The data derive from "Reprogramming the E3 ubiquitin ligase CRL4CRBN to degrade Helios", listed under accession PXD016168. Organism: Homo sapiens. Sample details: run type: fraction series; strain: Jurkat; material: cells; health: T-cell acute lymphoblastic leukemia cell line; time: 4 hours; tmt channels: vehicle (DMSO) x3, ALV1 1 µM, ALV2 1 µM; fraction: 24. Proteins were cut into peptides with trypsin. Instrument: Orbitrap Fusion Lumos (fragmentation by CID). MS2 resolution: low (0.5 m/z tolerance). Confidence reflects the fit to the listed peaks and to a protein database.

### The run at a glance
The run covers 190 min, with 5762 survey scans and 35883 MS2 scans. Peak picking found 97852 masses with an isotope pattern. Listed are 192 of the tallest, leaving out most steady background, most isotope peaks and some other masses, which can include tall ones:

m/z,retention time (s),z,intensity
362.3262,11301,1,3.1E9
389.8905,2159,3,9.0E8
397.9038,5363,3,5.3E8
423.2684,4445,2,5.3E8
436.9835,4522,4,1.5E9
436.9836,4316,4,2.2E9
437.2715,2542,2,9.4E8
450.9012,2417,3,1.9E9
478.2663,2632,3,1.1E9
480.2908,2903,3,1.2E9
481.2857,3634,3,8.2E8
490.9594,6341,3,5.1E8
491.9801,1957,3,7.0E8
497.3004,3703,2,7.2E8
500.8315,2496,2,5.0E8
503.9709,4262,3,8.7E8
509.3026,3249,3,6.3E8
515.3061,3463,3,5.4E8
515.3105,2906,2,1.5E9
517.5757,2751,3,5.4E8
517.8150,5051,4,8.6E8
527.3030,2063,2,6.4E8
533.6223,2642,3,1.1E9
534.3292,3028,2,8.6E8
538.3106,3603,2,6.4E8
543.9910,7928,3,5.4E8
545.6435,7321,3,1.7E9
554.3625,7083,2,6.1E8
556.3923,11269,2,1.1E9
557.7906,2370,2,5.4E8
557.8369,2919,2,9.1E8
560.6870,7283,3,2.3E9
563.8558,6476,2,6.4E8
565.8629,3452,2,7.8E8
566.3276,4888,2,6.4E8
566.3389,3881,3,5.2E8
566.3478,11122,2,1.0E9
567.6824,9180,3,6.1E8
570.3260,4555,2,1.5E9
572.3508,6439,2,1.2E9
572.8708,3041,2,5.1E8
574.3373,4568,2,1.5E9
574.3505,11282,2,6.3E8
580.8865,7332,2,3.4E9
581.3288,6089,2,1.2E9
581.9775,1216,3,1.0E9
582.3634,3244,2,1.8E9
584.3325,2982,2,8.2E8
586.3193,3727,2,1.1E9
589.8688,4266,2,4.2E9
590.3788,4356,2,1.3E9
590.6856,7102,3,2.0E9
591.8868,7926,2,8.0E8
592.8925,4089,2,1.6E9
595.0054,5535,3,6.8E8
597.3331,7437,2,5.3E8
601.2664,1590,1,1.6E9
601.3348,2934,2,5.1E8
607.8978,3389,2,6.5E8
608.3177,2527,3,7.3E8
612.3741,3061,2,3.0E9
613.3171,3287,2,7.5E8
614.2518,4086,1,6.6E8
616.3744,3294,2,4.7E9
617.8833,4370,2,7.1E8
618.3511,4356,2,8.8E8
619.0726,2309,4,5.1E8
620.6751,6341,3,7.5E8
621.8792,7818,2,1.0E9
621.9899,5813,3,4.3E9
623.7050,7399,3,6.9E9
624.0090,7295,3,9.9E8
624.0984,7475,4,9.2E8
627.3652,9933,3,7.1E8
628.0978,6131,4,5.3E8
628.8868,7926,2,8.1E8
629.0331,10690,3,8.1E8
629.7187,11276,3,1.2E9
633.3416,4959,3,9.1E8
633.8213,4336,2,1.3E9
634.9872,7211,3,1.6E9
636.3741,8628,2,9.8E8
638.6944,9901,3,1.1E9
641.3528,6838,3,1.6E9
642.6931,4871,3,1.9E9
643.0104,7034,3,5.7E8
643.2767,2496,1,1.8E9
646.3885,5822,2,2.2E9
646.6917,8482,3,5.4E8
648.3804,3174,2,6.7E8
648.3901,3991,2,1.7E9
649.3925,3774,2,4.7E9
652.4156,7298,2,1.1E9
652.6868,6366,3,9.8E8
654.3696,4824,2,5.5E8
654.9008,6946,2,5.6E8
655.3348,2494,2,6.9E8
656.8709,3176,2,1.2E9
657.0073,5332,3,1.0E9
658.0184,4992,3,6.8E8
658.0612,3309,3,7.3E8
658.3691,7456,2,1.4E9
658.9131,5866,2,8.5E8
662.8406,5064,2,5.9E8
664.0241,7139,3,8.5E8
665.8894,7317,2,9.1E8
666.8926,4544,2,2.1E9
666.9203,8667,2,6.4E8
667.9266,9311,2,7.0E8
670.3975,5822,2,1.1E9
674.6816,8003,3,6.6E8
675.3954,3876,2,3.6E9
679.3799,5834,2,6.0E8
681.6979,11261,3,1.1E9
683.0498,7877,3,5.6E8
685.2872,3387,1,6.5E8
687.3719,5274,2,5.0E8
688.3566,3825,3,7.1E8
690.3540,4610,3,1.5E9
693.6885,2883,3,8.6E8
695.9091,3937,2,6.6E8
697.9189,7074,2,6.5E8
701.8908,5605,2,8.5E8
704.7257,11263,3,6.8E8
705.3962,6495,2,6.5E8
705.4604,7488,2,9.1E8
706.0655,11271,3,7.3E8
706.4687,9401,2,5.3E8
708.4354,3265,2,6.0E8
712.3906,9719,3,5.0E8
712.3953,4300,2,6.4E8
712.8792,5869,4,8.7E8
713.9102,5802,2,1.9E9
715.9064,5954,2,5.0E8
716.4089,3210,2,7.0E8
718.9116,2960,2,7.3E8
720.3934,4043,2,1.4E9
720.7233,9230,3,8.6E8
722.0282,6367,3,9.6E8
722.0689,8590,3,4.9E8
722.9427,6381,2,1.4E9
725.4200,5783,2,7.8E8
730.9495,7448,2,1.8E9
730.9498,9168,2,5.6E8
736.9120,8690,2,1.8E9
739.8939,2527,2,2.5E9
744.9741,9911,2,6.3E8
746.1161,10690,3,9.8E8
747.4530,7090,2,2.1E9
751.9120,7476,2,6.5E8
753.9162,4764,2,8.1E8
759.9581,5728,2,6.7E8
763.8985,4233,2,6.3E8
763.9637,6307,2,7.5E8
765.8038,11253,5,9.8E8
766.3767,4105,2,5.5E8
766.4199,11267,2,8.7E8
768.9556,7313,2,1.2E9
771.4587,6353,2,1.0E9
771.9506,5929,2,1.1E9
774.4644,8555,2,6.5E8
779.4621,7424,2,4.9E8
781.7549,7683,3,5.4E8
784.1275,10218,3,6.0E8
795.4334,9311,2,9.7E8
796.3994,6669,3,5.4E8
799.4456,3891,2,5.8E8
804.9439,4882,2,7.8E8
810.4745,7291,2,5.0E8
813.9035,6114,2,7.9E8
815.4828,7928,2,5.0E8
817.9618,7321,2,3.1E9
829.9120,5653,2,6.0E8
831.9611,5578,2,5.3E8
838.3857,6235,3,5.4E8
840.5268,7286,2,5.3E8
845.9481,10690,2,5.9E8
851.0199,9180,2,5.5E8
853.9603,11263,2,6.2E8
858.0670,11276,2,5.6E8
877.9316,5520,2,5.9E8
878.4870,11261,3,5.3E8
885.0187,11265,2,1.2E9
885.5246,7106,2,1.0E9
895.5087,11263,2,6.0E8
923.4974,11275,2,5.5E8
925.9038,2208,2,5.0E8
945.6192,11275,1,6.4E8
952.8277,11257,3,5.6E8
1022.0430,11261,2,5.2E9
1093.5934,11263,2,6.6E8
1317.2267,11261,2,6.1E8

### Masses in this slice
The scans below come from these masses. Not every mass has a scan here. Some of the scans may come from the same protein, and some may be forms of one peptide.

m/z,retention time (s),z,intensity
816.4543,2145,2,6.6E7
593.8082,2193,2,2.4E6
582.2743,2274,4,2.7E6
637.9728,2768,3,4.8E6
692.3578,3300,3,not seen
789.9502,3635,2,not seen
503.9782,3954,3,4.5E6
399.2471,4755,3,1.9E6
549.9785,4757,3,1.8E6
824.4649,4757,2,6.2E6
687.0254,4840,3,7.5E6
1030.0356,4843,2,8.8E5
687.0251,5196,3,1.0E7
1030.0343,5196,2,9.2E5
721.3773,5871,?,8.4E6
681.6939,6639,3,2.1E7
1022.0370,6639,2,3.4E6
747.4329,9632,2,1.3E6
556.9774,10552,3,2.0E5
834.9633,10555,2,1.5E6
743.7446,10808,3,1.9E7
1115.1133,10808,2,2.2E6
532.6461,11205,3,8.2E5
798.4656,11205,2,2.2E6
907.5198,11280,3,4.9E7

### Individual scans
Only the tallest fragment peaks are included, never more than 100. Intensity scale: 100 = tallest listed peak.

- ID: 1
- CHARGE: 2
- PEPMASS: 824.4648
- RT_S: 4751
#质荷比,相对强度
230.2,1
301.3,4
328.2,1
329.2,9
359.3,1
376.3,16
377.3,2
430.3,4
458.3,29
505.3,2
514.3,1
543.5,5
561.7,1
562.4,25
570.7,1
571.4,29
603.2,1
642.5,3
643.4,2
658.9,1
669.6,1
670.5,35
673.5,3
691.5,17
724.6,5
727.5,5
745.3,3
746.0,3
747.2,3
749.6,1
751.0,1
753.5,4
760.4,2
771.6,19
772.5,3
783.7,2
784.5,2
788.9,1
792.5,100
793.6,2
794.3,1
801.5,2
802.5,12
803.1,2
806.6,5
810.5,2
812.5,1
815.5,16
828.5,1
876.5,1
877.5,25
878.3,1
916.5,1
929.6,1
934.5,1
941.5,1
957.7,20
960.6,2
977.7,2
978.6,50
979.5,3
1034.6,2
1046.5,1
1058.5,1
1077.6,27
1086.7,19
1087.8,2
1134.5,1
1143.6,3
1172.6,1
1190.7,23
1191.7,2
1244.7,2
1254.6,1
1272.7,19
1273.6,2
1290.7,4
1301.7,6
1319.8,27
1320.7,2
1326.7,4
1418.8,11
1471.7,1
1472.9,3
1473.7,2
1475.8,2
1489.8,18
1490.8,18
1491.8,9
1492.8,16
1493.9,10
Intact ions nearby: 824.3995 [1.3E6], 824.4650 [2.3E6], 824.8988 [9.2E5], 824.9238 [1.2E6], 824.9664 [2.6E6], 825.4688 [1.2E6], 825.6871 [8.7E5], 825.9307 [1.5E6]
Annotation: 376.3 is y1 +K[TMT6plex] | 505.3 is y2 +E | 562.4 is y3 +G | 691.5 is y4 +E | 877.5 is y6 +GE | 978.6 is y7 +T | 1077.6 is y8 +V | 1190.7 is y9 +L | 1319.8 is y10 +E | 329.2 is b1 +[TMT6plex]-V | 458.3 is b2 +E | 571.4 is b3 +L | 670.5 is b4 +V | 771.6 is b5 +T | 957.7 is b7 +GE | 1086.7 is b8 +E | 1143.6 is b9 +G | 1272.7 is b10 +E | 673.5 is y4-18 | 802.5 is y5-18 | 1301.7 is y10-18 | 753.5 is b5-18 | 301.3 is a1 | 430.3 is a2 | 543.5 is a3 | 642.5 is a4 | 815.5 is parent-18^2+ | 377.3 is y1 isotope | 772.5 is b5 isotope | 878.3 is y6 isotope | 979.5 is y7 isotope | 1087.8 is b8 isotope | 1191.7 is y9 isotope | 1273.6 is b10 isotope | 1320.7 is y10 isotope
Proposed sequence: [TMT6plex]-VELVTGEEGEK[TMT6plex] 99%
Protein: RANBP2-like and GRIP domain-containing protein 1 (RGPD1, P0DJD0) (or a close relative)

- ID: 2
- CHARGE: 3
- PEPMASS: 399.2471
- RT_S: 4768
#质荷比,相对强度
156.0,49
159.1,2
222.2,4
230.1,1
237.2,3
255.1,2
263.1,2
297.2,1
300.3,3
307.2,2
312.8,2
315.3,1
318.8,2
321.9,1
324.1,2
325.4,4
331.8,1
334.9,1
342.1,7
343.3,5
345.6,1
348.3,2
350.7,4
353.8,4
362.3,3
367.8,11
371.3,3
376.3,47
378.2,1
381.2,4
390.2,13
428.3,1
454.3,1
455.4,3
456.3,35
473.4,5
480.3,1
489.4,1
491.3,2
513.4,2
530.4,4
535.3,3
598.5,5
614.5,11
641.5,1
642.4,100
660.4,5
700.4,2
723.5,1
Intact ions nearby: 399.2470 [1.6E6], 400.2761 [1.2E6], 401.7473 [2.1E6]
Annotation: no assignments
Proposed sequence: none found

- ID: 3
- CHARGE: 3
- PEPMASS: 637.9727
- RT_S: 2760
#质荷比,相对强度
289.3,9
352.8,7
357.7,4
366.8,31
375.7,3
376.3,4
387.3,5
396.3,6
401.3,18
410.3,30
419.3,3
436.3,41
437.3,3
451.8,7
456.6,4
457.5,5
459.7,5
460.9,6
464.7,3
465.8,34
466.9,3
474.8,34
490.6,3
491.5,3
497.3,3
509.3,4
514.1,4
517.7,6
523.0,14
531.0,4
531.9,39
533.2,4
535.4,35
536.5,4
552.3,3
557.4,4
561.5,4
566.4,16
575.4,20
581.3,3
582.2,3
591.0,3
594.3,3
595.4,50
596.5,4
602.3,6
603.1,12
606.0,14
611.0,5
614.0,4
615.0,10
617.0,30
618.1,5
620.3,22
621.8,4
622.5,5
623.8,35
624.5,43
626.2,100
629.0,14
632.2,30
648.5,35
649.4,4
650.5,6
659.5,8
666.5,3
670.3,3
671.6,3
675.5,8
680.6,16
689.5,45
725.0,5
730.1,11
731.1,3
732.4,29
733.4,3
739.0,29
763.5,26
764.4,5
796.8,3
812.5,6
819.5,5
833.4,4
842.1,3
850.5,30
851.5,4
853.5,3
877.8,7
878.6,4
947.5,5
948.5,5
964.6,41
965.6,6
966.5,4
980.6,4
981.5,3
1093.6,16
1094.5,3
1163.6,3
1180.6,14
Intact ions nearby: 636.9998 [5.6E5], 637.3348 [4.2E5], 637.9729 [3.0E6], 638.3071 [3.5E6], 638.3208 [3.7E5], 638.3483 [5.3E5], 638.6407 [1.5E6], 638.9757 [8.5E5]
Annotation: 436.3 is y4 | 535.4 is y5 +V | 648.5 is y6 +L | 763.5 is y7 +D | 850.5 is y8 +S | 964.6 is y9 +N | 1093.6 is y10 +E | 1180.6 is y11 +S | 659.5 is y12^2+ +H | 595.4 is b3 +[TMT6plex]-SYD | 732.4 is b4 +H | 366.8 is b4^2+ | 819.5 is b5 +S | 410.3 is b5^2+ | 474.8 is b6^2+ +E | 531.9 is b7^2+ +N | 575.4 is b8^2+ +S | 689.5 is b10^2+ +DL | 739.0 is b11^2+ +V | 812.5 is b12^2+ +F | 419.3 is y4-17 | 523.0 is b7-18^2+ | 566.4 is b8-18^2+ | 623.8 is b9-18^2+ | 680.6 is b10-18^2+ | 730.1 is b11-18^2+ | 289.3 is y3 or a1 | 632.2 is parent-18^3+ | 437.3 is y4 isotope | 536.5 is y5 isotope | 596.5 is b3 isotope | 649.4 is y6 isotope | 733.4 is b4 isotope | 764.4 is y7 isotope | 851.5 is y8 isotope | 965.6 is y9 isotope | 1094.5 is y10 isotope
Proposed sequence: [TMT6plex]-SYDHSENSDLVFGGR 99%
Protein: Fanconi anemia group A protein (FANCA, O15360)

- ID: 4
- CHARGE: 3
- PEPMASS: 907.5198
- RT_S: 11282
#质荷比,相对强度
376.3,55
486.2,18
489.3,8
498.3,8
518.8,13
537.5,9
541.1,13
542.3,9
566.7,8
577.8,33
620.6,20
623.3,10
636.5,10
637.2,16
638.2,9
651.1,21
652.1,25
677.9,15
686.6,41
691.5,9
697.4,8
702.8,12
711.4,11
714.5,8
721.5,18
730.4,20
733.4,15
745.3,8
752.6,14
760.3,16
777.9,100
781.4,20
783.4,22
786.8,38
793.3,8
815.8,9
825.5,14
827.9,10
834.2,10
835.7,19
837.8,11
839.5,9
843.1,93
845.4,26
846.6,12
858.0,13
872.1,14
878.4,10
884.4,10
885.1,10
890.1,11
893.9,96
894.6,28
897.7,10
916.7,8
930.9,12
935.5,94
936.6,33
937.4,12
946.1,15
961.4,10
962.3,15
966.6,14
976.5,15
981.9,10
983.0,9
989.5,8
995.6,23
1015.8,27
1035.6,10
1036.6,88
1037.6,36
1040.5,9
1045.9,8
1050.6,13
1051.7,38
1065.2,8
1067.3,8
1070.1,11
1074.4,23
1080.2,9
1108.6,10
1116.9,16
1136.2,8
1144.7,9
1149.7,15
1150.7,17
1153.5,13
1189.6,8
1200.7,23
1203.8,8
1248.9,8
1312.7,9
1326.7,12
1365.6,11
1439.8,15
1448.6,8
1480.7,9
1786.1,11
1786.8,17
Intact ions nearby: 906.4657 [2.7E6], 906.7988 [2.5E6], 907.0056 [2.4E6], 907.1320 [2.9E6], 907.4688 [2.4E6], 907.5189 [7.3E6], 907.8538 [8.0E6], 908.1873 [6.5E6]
Annotation: 376.3 is y1 +K[TMT6plex] | 623.3 is y3 +SC[Carbamidomethyl] | 935.5 is y6 +PQS | 1036.6 is y7 +T | 1149.7 is y8 +L | 711.4 is y11^2+ +ASL | 961.4 is y15^2+ | 1189.6 is y20^2+ | 651.1 is b10^2+ | 786.8 is b13^2+ +ASL | 843.1 is b14^2+ +L | 1786.1 is b15 +T | 893.9 is b15^2+ | 777.9 is b13-18^2+ | 834.2 is b14-18^2+ | 686.6 is b11^2+ or b5 | 936.6 is y6 isotope | 1037.6 is y7 isotope
Proposed sequence: [TMT6plex]-IQASGILQLFASLLTPQSSC[Carbamidomethyl]K[TMT6plex] 99%
Protein: Rap1 GTPase-GDP dissociation stimulator 1 (RAP1GDS1, P52306)

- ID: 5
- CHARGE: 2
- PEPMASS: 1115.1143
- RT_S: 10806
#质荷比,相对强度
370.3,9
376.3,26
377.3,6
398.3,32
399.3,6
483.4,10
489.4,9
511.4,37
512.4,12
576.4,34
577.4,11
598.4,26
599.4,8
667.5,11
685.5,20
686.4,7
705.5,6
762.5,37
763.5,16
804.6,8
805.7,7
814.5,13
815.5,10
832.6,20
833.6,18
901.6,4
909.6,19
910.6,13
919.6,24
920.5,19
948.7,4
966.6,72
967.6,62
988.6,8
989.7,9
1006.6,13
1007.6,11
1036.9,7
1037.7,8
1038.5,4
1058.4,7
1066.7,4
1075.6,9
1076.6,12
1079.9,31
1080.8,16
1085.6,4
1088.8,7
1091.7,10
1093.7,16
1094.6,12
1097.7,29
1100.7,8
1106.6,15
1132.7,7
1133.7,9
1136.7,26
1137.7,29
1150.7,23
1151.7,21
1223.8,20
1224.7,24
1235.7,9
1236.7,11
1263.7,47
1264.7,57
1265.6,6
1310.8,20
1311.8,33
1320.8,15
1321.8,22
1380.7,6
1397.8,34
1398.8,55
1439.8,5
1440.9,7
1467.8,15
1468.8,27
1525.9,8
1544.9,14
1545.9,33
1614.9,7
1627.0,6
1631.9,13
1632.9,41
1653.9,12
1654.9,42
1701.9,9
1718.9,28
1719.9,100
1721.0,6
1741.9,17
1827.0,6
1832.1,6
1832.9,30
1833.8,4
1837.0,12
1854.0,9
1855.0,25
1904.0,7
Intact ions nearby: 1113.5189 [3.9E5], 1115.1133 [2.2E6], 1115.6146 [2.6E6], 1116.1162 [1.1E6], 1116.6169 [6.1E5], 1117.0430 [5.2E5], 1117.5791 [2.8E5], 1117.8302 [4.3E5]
Annotation: 376.3 is y1 +K[TMT6plex] | 489.4 is y2 +L | 576.4 is y3 +S | 705.5 is y4 +E | 762.5 is y5 +G | 909.6 is y6 +F | 966.6 is y7 +G | 1136.7 is y9 +GI | 1223.8 is y10 +S | 1310.8 is y11 +S | 1397.8 is y12 +S | 1544.9 is y13 +F | 1631.9 is y14 +S | 1718.9 is y15 +S | 1832.1 is y16 +I | 398.3 is b2 +[TMT6plex]-PA | 511.4 is b3 +I | 598.4 is b4 +S | 685.5 is b5 +S | 832.6 is b6 +F | 919.6 is b7 +S | 1006.6 is b8 +S | 1093.7 is b9 +S | 1150.7 is b10 +G | 1263.7 is b11 +I | 1320.8 is b12 +G | 1467.8 is b13 +F | 1653.9 is b15 +GE | 1854.0 is b17 +SL | 948.7 is y7-18 | 1380.7 is y12-17 | 1614.9 is y14-17 | 1701.9 is y15-17 | 667.5 is b5-18 | 814.5 is b6-18 | 901.6 is b7-18 | 988.6 is b8-18 | 1075.6 is b9-18 | 1132.7 is b10-18 | 370.3 is a2 | 483.4 is a3 | 804.6 is a6 | 1235.7 is a11 | 1439.8 is a13 | 377.3 is y1 isotope | 399.3 is b2 isotope | 512.4 is b3 isotope | 577.4 is y3 isotope | 599.4 is b4 isotope | 686.4 is b5 isotope | 763.5 is y5 isotope | 910.6 is y6 isotope | 1094.6 is b9 isotope | 1151.7 is b10 isotope
Proposed sequence: [TMT6plex]-PAISSFSSSGIGFGESLK[TMT6plex] 98%
Protein: Nuclear pore complex protein Nup153 (NUP153, P49790)

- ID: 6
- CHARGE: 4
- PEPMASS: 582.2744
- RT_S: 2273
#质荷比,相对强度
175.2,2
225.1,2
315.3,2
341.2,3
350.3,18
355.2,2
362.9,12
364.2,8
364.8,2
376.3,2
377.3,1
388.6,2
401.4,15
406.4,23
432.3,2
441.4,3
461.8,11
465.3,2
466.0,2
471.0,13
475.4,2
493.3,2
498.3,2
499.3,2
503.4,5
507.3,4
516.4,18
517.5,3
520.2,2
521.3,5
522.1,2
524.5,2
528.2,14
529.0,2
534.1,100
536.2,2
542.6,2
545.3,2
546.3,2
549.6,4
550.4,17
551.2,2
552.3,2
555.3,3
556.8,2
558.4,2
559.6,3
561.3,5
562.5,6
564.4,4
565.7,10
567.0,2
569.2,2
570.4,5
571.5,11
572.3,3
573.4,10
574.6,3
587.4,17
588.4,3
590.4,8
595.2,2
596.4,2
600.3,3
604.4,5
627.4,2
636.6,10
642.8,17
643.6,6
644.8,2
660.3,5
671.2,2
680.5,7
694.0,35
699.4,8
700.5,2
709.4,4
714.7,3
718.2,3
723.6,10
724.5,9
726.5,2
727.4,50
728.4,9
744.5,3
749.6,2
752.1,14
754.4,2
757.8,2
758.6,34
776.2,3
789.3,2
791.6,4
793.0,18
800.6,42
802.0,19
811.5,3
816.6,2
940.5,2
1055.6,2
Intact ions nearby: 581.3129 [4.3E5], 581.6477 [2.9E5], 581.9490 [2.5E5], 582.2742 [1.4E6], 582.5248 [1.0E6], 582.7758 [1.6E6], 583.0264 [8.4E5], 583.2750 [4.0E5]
Annotation: 401.4 is y3 +LLR | 516.4 is y4 +D | 587.4 is y5 +A | 362.9 is y6^2+ +H | 811.5 is y7 +S | 406.4 is y7^2+ | 471.0 is y8^2+ +E | 723.6 is y12^2+ | 752.1 is y13^2+ +G | 800.6 is y14^2+ +P | 534.1 is y14^3+ | 503.4 is b2 +[TMT6plex]-LC[Carbamidomethyl] | 590.4 is b3 +S | 727.4 is b4 +H | 636.6 is b9^2+ | 694.0 is b10^2+ +D | 758.6 is b11^2+ +E | 802.0 is b12^2+ +S | 642.8 is b15^3+ +HAD | 793.0 is b12-18^2+ | 699.4 is a4 | 528.2 is y9^2+ or y14-18^3+ | 517.5 is y4 isotope | 588.4 is y5 isotope | 728.4 is b4 isotope
Proposed sequence: [TMT6plex]-LC[Carbamidomethyl]SHPGC[Carbamidomethyl]TEDESHADLLR 99%
Protein: Ankyrin repeat and SOCS box protein 6 (ASB6, Q9NWX5)

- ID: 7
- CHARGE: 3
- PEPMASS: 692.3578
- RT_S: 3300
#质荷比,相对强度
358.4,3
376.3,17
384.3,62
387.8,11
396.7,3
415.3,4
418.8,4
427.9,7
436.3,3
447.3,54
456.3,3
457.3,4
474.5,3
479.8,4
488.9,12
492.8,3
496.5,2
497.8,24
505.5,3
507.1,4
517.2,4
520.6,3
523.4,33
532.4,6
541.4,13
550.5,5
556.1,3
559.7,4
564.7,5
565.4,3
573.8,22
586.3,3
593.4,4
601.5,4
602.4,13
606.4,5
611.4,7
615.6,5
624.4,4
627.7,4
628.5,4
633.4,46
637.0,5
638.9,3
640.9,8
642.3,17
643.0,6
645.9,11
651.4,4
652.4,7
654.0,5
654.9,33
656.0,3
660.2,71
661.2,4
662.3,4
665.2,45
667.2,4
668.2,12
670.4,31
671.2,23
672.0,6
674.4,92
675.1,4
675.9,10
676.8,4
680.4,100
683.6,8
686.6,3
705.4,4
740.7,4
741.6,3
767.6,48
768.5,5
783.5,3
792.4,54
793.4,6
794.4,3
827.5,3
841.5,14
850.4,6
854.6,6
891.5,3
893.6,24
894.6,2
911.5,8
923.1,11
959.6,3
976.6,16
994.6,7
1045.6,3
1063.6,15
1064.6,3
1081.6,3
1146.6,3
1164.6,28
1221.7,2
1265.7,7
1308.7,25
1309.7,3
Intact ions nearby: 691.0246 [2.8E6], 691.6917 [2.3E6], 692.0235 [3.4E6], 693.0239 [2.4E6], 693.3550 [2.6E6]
Annotation: 376.3 is y1 +K[TMT6plex] | 523.4 is y2 +F | 670.4 is y3 +M[Oxidation] | 767.6 is y4 +P | 384.3 is y4^2+ | 854.6 is y5 +S | 911.5 is y6 +G | 642.3 is y10^2+ | 457.3 is b2 +[TMT6plex]-VQ | 705.4 is b4 +M[Oxidation]T | 792.4 is b5 +S | 976.6 is b7 +PS | 488.9 is b7^2+ | 1063.6 is b8 +S | 1164.6 is b9 +T | 1221.7 is b10 +G | 1308.7 is b11 +S | 654.9 is b11^2+ | 652.4 is y3-18 | 893.6 is y6-18 | 497.8 is y7-18^2+ | 541.4 is y8-18^2+ | 633.4 is y10-18^2+ | 586.3 is b3-18 | 1045.6 is b8-18 | 1146.6 is b9-18 | 573.8 is b9-18^2+ | 602.4 is b10-18^2+ | 645.9 is b11-18^2+ | 841.5 is b14-18^2+ | 768.5 is y4 isotope | 793.4 is b5 isotope | 894.6 is y6-18 isotope | 1064.6 is b8 isotope | 1309.7 is b11 isotope
Proposed sequence: [TMT6plex]-VQM[Oxidation]TSPSSTGSPM[Oxidation]FK[TMT6plex] 99%
Protein: Nuclear pore complex protein Nup153 (NUP153, P49790)

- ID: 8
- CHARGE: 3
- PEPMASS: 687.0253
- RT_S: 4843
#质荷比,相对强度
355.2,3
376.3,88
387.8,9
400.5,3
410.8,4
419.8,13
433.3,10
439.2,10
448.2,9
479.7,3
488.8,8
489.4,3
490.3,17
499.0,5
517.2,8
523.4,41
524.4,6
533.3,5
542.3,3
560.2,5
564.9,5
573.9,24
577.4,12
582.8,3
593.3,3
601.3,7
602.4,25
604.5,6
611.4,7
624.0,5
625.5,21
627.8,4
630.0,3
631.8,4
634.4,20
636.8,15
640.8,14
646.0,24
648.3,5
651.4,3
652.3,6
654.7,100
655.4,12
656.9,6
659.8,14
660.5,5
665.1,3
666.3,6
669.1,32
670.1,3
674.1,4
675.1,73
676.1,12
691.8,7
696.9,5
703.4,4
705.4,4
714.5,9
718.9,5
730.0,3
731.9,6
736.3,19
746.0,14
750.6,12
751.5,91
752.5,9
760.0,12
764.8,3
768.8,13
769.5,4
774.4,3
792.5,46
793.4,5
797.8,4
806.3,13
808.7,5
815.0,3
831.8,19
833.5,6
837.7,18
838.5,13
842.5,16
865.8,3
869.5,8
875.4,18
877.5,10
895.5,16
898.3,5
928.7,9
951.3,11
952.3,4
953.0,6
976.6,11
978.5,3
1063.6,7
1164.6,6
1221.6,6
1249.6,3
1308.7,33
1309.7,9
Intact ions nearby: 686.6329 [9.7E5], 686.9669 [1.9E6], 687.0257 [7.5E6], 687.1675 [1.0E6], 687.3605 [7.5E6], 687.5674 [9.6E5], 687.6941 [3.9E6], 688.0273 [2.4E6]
Against scan 7, this peptide measures about 16.00 Da lighter. Shared peaks include that scan's b7^2+, b8, b9, b10, b11, b11^2+, y1 and y2. Moved by the same mass, divided by the ion's charge: that scan's y4 to 751.5, y5 to 838.5, y6 to 895.5, y10^2+ to 634.4.
Annotation: 376.3 is y1 +K[TMT6plex] | 523.4 is y2 +F | 751.5 is y4 +PM | 838.5 is y5 +S | 419.8 is y5^2+ | 895.5 is y6 +G | 448.2 is y6^2+ | 542.3 is y8^2+ +ST | 634.4 is y10^2+ +PS | 604.5 is b3 +[TMT6plex]-VQM[Oxidation] | 705.4 is b4 +T | 792.5 is b5 +S | 976.6 is b7 +PS | 488.8 is b7^2+ | 1063.6 is b8 +S | 1164.6 is b9 +T | 582.8 is b9^2+ | 1221.6 is b10 +G | 611.4 is b10^2+ | 1308.7 is b11 +S | 654.7 is b11^2+ | 703.4 is b12^2+ +P | 768.8 is b13^2+ +M | 842.5 is b14^2+ +F | 877.5 is y6-18 | 1249.6 is y10-18 | 625.5 is y10-18^2+ | 573.9 is b9-18^2+ | 602.4 is b10-18^2+ | 646.0 is b11-18^2+ | 760.0 is b13-18^2+ | 524.4 is y2 isotope | 752.5 is y4 isotope | 793.4 is b5 isotope | 1309.7 is b11 isotope
Proposed sequence: [TMT6plex]-VQM[Oxidation]TSPSSTGSPMFK[TMT6plex] 99%
Protein: Nuclear pore complex protein Nup153 (NUP153, P49790)

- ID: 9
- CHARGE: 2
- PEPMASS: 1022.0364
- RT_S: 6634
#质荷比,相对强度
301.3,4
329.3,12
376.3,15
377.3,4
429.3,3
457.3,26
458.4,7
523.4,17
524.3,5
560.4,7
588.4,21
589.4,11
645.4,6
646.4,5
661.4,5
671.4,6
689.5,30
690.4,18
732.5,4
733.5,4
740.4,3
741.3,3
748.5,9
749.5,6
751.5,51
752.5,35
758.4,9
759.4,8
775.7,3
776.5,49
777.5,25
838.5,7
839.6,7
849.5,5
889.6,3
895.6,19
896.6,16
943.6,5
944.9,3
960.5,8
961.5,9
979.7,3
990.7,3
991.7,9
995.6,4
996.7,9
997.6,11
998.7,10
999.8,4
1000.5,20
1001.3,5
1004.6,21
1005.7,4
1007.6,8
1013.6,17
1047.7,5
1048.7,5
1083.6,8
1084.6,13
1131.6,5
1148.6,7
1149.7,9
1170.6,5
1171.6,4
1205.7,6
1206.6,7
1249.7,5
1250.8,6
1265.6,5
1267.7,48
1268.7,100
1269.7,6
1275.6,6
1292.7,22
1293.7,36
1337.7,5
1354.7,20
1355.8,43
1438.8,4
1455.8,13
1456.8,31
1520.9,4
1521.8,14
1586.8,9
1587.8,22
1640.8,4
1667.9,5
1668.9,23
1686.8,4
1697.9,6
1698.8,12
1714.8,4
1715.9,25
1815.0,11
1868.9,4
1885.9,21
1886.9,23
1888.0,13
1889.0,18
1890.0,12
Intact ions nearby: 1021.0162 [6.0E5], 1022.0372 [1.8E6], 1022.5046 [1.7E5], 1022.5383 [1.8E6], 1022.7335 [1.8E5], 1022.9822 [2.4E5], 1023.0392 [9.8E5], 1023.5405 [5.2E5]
Against scan 8, this peptide measures about 16.00 Da lighter. Shared peaks include scan 8's y1, y2, y4, y5 and y6. Moved by the same mass: that scan's b3 to 588.4, b4 to 689.5, b5 to 776.5, b7 to 960.5, b8 to 1047.7.
Annotation: 376.3 is y1 +K[TMT6plex] | 523.4 is y2 +F | 751.5 is y4 +PM | 838.5 is y5 +S | 895.6 is y6 +G | 996.7 is y7 +T | 1083.6 is y8 +S | 1170.6 is y9 +S | 1267.7 is y10 +P | 1354.7 is y11 +S | 1455.8 is y12 +T | 1586.8 is y13 +M | 1714.8 is y14 +Q | 329.3 is b1 +[TMT6plex]-V | 457.3 is b2 +Q | 588.4 is b3 +M | 689.5 is b4 +T | 776.5 is b5 +S | 960.5 is b7 +PS | 1047.7 is b8 +S | 1148.6 is b9 +T | 1205.7 is b10 +G | 1292.7 is b11 +S | 1520.9 is b13 +PM | 1667.9 is b14 +F | 1249.7 is y10-18 | 1250.8 is y10-17 | 1337.7 is y11-17 | 1438.8 is y12-17 | 1697.9 is y14-17 | 671.4 is b4-18 | 758.4 is b5-18 | 943.6 is b7-17 | 1131.6 is b9-17 | 1275.6 is b11-17 | 301.3 is a1 | 429.3 is a2 | 560.4 is a3 | 661.4 is a4 | 748.5 is a5 | 377.3 is y1 isotope | 458.4 is b2 isotope | 524.3 is y2 isotope | 589.4 is b3 isotope | 777.5 is b5 isotope | 1171.6 is y9 isotope
Proposed sequence: [TMT6plex]-VQMTSPSSTGSPMFK[TMT6plex] 99%
Protein: Nuclear pore complex protein Nup153 (NUP153, P49790)

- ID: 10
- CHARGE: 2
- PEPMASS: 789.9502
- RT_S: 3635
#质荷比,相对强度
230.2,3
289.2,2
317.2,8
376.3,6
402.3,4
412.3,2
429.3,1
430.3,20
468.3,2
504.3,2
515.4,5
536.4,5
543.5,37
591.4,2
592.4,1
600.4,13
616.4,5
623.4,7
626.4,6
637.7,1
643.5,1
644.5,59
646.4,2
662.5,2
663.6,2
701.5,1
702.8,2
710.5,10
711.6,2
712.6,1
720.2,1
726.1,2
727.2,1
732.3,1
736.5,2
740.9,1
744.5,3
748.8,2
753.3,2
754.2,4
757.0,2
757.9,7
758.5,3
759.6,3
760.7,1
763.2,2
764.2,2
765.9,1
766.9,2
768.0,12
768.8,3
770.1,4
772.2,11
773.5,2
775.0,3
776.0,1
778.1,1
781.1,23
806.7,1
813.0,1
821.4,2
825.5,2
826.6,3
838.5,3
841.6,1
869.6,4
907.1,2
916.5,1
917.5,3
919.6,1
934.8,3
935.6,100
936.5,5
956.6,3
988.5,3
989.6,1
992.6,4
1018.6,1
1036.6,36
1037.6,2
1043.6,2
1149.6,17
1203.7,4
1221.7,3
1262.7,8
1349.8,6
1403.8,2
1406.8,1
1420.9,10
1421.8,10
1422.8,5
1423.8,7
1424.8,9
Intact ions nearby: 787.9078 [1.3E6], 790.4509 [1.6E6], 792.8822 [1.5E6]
Relative to scan 4, this peptide measures about 1141.65 Da lighter. The peaks in common include that scan's y1, y3, y6, y7 and y8. Moved by the same mass: scan 4's b15 to 644.5 (b4 here).
Annotation: 376.3 is y1 +K[TMT6plex] | 536.4 is y2 +C[Carbamidomethyl] | 623.4 is y3 +S | 710.5 is y4 +S | 838.5 is y5 +Q | 935.6 is y6 +P | 1036.6 is y7 +T | 1149.6 is y8 +L | 1262.7 is y9 +L | 317.2 is b1 +[TMT6plex]-S | 430.3 is b2 +L | 543.5 is b3 +L | 644.5 is b4 +T | 869.6 is b6 +PQ | 956.6 is b7 +S | 1203.7 is b9 +SC[Carbamidomethyl] | 917.5 is y6-18 | 626.4 is b4-18 | 289.2 is a1 | 402.3 is a2 | 515.4 is a3 | 616.4 is a4 | 781.1 is parent-18^2+ | 711.6 is y4 isotope | 936.5 is y6 isotope | 1037.6 is y7 isotope
Proposed sequence: [TMT6plex]-SLLTPQSSC[Carbamidomethyl]K[TMT6plex] 99%
Protein: Rap1 GTPase-GDP dissociation stimulator 1 (RAP1GDS1, P52306)

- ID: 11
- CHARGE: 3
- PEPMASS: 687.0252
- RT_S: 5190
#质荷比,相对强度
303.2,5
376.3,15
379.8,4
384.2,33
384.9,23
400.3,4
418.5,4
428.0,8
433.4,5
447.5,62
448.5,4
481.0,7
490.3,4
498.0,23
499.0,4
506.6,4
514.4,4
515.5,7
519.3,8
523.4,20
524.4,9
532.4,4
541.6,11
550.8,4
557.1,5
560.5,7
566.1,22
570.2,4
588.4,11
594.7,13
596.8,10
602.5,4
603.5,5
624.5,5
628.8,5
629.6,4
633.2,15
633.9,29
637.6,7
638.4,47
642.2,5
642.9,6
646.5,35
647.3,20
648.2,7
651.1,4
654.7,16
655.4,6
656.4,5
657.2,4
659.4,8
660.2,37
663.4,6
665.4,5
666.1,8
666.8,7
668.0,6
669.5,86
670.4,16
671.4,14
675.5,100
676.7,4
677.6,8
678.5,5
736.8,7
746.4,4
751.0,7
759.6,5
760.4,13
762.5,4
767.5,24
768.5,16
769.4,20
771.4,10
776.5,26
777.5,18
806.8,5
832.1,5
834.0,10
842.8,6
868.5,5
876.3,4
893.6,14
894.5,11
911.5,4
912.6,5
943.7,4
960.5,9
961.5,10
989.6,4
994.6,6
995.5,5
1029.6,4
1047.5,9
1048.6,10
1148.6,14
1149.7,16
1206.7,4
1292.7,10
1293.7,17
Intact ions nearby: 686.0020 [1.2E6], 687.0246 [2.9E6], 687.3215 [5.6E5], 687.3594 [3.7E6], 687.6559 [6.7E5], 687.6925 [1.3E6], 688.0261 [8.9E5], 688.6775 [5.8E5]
Relative to scan 7, the neutral mass is about 16.00 Da lighter. Recurring here: that scan's y1, y2, y3, y4, y4^2+ and y6. Moved by the same mass: scan 7's b5 to 776.5, b7 to 960.5, b8 to 1047.5, b9 to 1148.6, b11 to 1292.7.
Annotation: 376.3 is y1 +K[TMT6plex] | 523.4 is y2 +F | 670.4 is y3 +M[Oxidation] | 767.5 is y4 +P | 384.2 is y4^2+ | 911.5 is y6 +GS | 588.4 is b3 +[TMT6plex]-VQM | 776.5 is b5 +TS | 960.5 is b7 +PS | 1047.5 is b8 +S | 1148.6 is b9 +T | 603.5 is b10^2+ +G | 1292.7 is b11 +S | 646.5 is b11^2+ | 893.6 is y6-18 | 994.6 is y7-18 | 498.0 is y7-18^2+ | 1029.6 is b8-18 | 560.5 is a3 | 995.5 is y7-18 isotope
Proposed sequence: [TMT6plex]-VQMTSPSSTGSPM[Oxidation]FK[TMT6plex] 99%
Protein: Nuclear pore complex protein Nup153 (NUP153, P49790)

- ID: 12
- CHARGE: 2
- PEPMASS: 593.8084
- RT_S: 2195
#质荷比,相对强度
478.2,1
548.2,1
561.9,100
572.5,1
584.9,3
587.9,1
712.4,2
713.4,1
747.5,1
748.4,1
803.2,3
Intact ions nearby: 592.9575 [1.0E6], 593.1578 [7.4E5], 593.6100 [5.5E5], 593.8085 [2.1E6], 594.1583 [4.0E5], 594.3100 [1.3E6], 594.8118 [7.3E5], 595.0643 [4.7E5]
Annotation: 584.9 is parent-18^2+
Proposed sequence: [TMT6plex]-M[Oxidation]SSFNLSR 60% or something else 40%
Protein: Intermembrane lipid transfer protein VPS13C (VPS13C, Q709C8), if the peptide is right

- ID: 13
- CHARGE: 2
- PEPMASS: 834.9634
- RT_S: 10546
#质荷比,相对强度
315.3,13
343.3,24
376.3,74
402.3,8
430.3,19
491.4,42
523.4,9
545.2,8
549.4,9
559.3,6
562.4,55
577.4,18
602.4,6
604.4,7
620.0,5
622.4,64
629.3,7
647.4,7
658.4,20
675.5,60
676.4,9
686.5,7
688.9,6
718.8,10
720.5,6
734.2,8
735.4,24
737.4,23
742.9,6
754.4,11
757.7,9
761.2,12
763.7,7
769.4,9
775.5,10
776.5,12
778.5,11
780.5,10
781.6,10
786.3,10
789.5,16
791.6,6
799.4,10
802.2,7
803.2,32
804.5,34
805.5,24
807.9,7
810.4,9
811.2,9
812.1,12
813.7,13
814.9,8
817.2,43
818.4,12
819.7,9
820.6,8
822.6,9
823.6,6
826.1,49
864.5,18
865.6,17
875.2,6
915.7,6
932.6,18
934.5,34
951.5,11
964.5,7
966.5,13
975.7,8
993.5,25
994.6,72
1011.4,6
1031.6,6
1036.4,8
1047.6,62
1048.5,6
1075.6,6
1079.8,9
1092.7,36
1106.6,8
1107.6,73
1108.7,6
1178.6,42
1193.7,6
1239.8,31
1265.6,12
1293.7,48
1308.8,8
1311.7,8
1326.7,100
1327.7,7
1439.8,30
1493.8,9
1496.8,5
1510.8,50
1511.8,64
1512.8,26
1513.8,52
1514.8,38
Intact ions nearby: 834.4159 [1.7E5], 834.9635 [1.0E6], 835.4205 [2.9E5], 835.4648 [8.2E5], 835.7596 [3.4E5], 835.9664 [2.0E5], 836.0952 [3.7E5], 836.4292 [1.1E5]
Annotation: 376.3 is y1 +K[TMT6plex] | 562.4 is y2 +W | 675.5 is y3 +L | 804.5 is y4 +E | 932.6 is y5 +Q | 1092.7 is y6 +C[Carbamidomethyl] | 1239.8 is y7 +F | 1326.7 is y8 +S | 343.3 is b1 +[TMT6plex]-L | 430.3 is b2 +S | 577.4 is b3 +F | 737.4 is b4 +C[Carbamidomethyl] | 865.6 is b5 +Q | 994.6 is b6 +E | 1107.6 is b7 +L | 1293.7 is b8 +W | 658.4 is y3-17 | 915.7 is y5-17 | 1075.6 is y6-17 | 1308.8 is y8-18 | 559.3 is b3-18 | 720.5 is b4-17 | 315.3 is a1 | 402.3 is a2 | 549.4 is a3 | 966.5 is a6 | 826.1 is parent-18^2+ | 676.4 is y3 isotope | 1108.7 is b7 isotope | 1327.7 is y8 isotope
Proposed sequence: [TMT6plex]-LSFC[Carbamidomethyl]QELWK[TMT6plex] 99%
Protein: Fanconi anemia group A protein (FANCA, O15360)

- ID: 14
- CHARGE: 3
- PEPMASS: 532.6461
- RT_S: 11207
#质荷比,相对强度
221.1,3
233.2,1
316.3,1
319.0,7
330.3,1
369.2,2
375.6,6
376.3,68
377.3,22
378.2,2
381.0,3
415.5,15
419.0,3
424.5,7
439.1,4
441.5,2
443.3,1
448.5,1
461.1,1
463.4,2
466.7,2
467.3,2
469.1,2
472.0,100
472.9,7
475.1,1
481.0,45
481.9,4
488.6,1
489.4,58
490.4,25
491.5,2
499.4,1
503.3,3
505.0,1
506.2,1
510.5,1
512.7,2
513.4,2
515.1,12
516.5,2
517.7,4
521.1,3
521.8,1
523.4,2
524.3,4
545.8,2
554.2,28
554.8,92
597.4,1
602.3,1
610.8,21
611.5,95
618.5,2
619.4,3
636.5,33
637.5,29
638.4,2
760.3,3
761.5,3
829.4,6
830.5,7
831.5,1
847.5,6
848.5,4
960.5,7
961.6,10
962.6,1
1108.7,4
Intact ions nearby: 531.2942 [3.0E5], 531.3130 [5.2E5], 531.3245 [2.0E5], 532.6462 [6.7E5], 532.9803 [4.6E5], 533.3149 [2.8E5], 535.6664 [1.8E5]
Annotation: 376.3 is y1 +K[TMT6plex] | 489.4 is y2 +L | 636.5 is y3 +F | 319.0 is y3^2+ | 419.0 is y5^2+ +SL | 760.3 is b5 | 381.0 is b5^2+ | 847.5 is b6 +S | 424.5 is b6^2+ | 960.5 is b7 +L | 481.0 is b7^2+ | 554.2 is b8^2+ +F | 618.5 is y3-18 | 619.4 is y3-17 | 829.4 is b6-18 | 415.5 is b6-18^2+ | 472.0 is b7-18^2+ | 610.8 is b9^2+ or y8-18^2+ | 377.3 is y1 isotope | 490.4 is y2 isotope
Proposed sequence: [TMT6plex]-GAC[Carbamidomethyl]LESLFLK[TMT6plex] 99%
Protein: 5'-3' DNA helicase ZGRF1 (ZGRF1, Q86YA3)

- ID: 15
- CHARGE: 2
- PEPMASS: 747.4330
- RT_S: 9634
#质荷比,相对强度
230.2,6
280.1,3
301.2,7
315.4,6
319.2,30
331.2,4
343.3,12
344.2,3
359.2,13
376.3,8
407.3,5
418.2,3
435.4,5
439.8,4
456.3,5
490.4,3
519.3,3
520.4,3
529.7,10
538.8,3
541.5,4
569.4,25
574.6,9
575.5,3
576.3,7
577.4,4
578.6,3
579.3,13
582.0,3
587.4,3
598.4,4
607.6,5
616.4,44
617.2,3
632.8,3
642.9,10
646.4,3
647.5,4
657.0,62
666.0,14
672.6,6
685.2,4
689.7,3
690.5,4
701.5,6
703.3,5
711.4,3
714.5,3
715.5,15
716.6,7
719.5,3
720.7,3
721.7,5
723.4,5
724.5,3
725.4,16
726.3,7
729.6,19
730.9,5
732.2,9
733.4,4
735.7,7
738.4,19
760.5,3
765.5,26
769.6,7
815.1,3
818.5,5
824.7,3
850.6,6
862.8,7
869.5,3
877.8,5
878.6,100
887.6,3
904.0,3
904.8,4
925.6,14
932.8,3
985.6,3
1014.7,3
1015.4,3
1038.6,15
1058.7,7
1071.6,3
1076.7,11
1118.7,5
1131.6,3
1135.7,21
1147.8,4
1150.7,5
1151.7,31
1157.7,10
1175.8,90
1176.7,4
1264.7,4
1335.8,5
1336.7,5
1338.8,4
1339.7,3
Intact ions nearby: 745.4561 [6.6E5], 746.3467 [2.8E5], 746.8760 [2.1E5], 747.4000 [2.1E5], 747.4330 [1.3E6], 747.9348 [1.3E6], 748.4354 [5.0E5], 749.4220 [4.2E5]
Annotation: no assignments
Proposed sequence: no confident match

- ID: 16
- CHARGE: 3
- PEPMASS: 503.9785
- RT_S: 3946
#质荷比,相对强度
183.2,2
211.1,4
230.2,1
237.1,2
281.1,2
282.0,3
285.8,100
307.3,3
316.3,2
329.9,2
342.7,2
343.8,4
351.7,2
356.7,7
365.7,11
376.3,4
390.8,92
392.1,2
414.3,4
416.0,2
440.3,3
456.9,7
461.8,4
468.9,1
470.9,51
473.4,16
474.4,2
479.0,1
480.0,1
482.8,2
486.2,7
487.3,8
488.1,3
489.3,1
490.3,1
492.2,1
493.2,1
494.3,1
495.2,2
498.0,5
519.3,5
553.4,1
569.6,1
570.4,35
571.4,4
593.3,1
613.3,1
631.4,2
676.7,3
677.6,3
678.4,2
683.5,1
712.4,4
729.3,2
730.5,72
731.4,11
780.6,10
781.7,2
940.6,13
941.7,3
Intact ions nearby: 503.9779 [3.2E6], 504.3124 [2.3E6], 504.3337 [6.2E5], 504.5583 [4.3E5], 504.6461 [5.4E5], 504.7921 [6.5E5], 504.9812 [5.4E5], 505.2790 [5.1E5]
Annotation: 376.3 is y1 +K[TMT6plex] | 473.4 is y2 +P | 570.4 is y3 +P | 285.8 is y3^2+ | 683.5 is y4 +L | 780.6 is y5 +P | 390.8 is y5^2+ | 440.3 is y6^2+ +V | 730.5 is b4 | 365.7 is b4^2+ | 414.3 is b5^2+ +P | 940.6 is b6 +L | 470.9 is b6^2+ | 519.3 is b7^2+ +P | 712.4 is b4-18 | 356.7 is b4-18^2+ | 461.8 is b6-18^2+ | 474.4 is y2 isotope | 571.4 is y3 isotope | 731.4 is b4 isotope | 781.7 is y5 isotope | 941.7 is b6 isotope
Proposed sequence: [TMT6plex]-YHTVPLPPK[TMT6plex] 99%
Protein: Complex I assembly factor TMEM126B, mitochondrial (TMEM126B, Q8IUX1)

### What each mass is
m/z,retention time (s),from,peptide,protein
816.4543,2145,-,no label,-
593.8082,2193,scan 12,[TMT6plex]-M[Oxidation]SSFNLSR (uncertain),"VPS13C, if the peptide is right"
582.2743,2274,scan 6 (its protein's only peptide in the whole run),[TMT6plex]-LC[Carbamidomethyl]SHPGC[Carbamidomethyl]TEDESHADLLR,ASB6 (rests on one peptide)
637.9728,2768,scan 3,[TMT6plex]-SYDHSENSDLVFGGR,FANCA
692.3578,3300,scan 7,[TMT6plex]-VQM[Oxidation]TSPSSTGSPM[Oxidation]FK[TMT6plex],NUP153
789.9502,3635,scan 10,[TMT6plex]-SLLTPQSSC[Carbamidomethyl]K[TMT6plex],RAP1GDS1
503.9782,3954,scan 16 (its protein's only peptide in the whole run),[TMT6plex]-YHTVPLPPK[TMT6plex],TMEM126B (rests on one peptide)
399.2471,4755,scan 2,no label,-
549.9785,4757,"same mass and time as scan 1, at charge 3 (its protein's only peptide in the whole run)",[TMT6plex]-VELVTGEEGEK[TMT6plex],RGPD1 (or a close relative) (rests on one peptide)
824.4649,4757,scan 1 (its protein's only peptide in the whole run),[TMT6plex]-VELVTGEEGEK[TMT6plex],RGPD1 (or a close relative) (rests on one peptide)
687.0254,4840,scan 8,[TMT6plex]-VQM[Oxidation]TSPSSTGSPMFK[TMT6plex],NUP153
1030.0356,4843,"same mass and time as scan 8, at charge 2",[TMT6plex]-VQM[Oxidation]TSPSSTGSPMFK[TMT6plex],NUP153
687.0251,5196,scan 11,[TMT6plex]-VQMTSPSSTGSPM[Oxidation]FK[TMT6plex],NUP153
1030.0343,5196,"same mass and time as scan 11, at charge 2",[TMT6plex]-VQMTSPSSTGSPM[Oxidation]FK[TMT6plex],NUP153
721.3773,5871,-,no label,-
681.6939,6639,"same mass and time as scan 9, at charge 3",[TMT6plex]-VQMTSPSSTGSPMFK[TMT6plex],NUP153
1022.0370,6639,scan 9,[TMT6plex]-VQMTSPSSTGSPMFK[TMT6plex],NUP153
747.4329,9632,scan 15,no label,-
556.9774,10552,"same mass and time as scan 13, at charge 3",[TMT6plex]-LSFC[Carbamidomethyl]QELWK[TMT6plex],FANCA
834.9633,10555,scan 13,[TMT6plex]-LSFC[Carbamidomethyl]QELWK[TMT6plex],FANCA
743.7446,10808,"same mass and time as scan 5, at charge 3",[TMT6plex]-PAISSFSSSGIGFGESLK[TMT6plex],NUP153
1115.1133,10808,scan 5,[TMT6plex]-PAISSFSSSGIGFGESLK[TMT6plex],NUP153
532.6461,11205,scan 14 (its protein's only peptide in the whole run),[TMT6plex]-GAC[Carbamidomethyl]LESLFLK[TMT6plex],ZGRF1 (rests on one peptide)
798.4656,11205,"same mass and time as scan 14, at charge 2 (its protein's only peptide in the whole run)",[TMT6plex]-GAC[Carbamidomethyl]LESLFLK[TMT6plex],ZGRF1 (rests on one peptide)
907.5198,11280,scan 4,[TMT6plex]-IQASGILQLFASLLTPQSSC[Carbamidomethyl]K[TMT6plex],RAP1GDS1

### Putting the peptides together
- Scans 3 and 13: 2 peptides of Fanconi anemia group A protein (FANCA, O15360). These scans cover residues 164-172 and 997-1011 of its 1455 residues.
- Scans 4 and 10: 2 peptides of Rap1 GTPase-GDP dissociation stimulator 1 (RAP1GDS1, P52306). These scans cover residues 45-65 of its 607 residues.
- Scans 5, 7, 8, 9 and 11: 2 peptides of Nuclear pore complex protein Nup153 (NUP153, P49790). These scans cover residues 512-526 and 640-657 of its 1475 residues.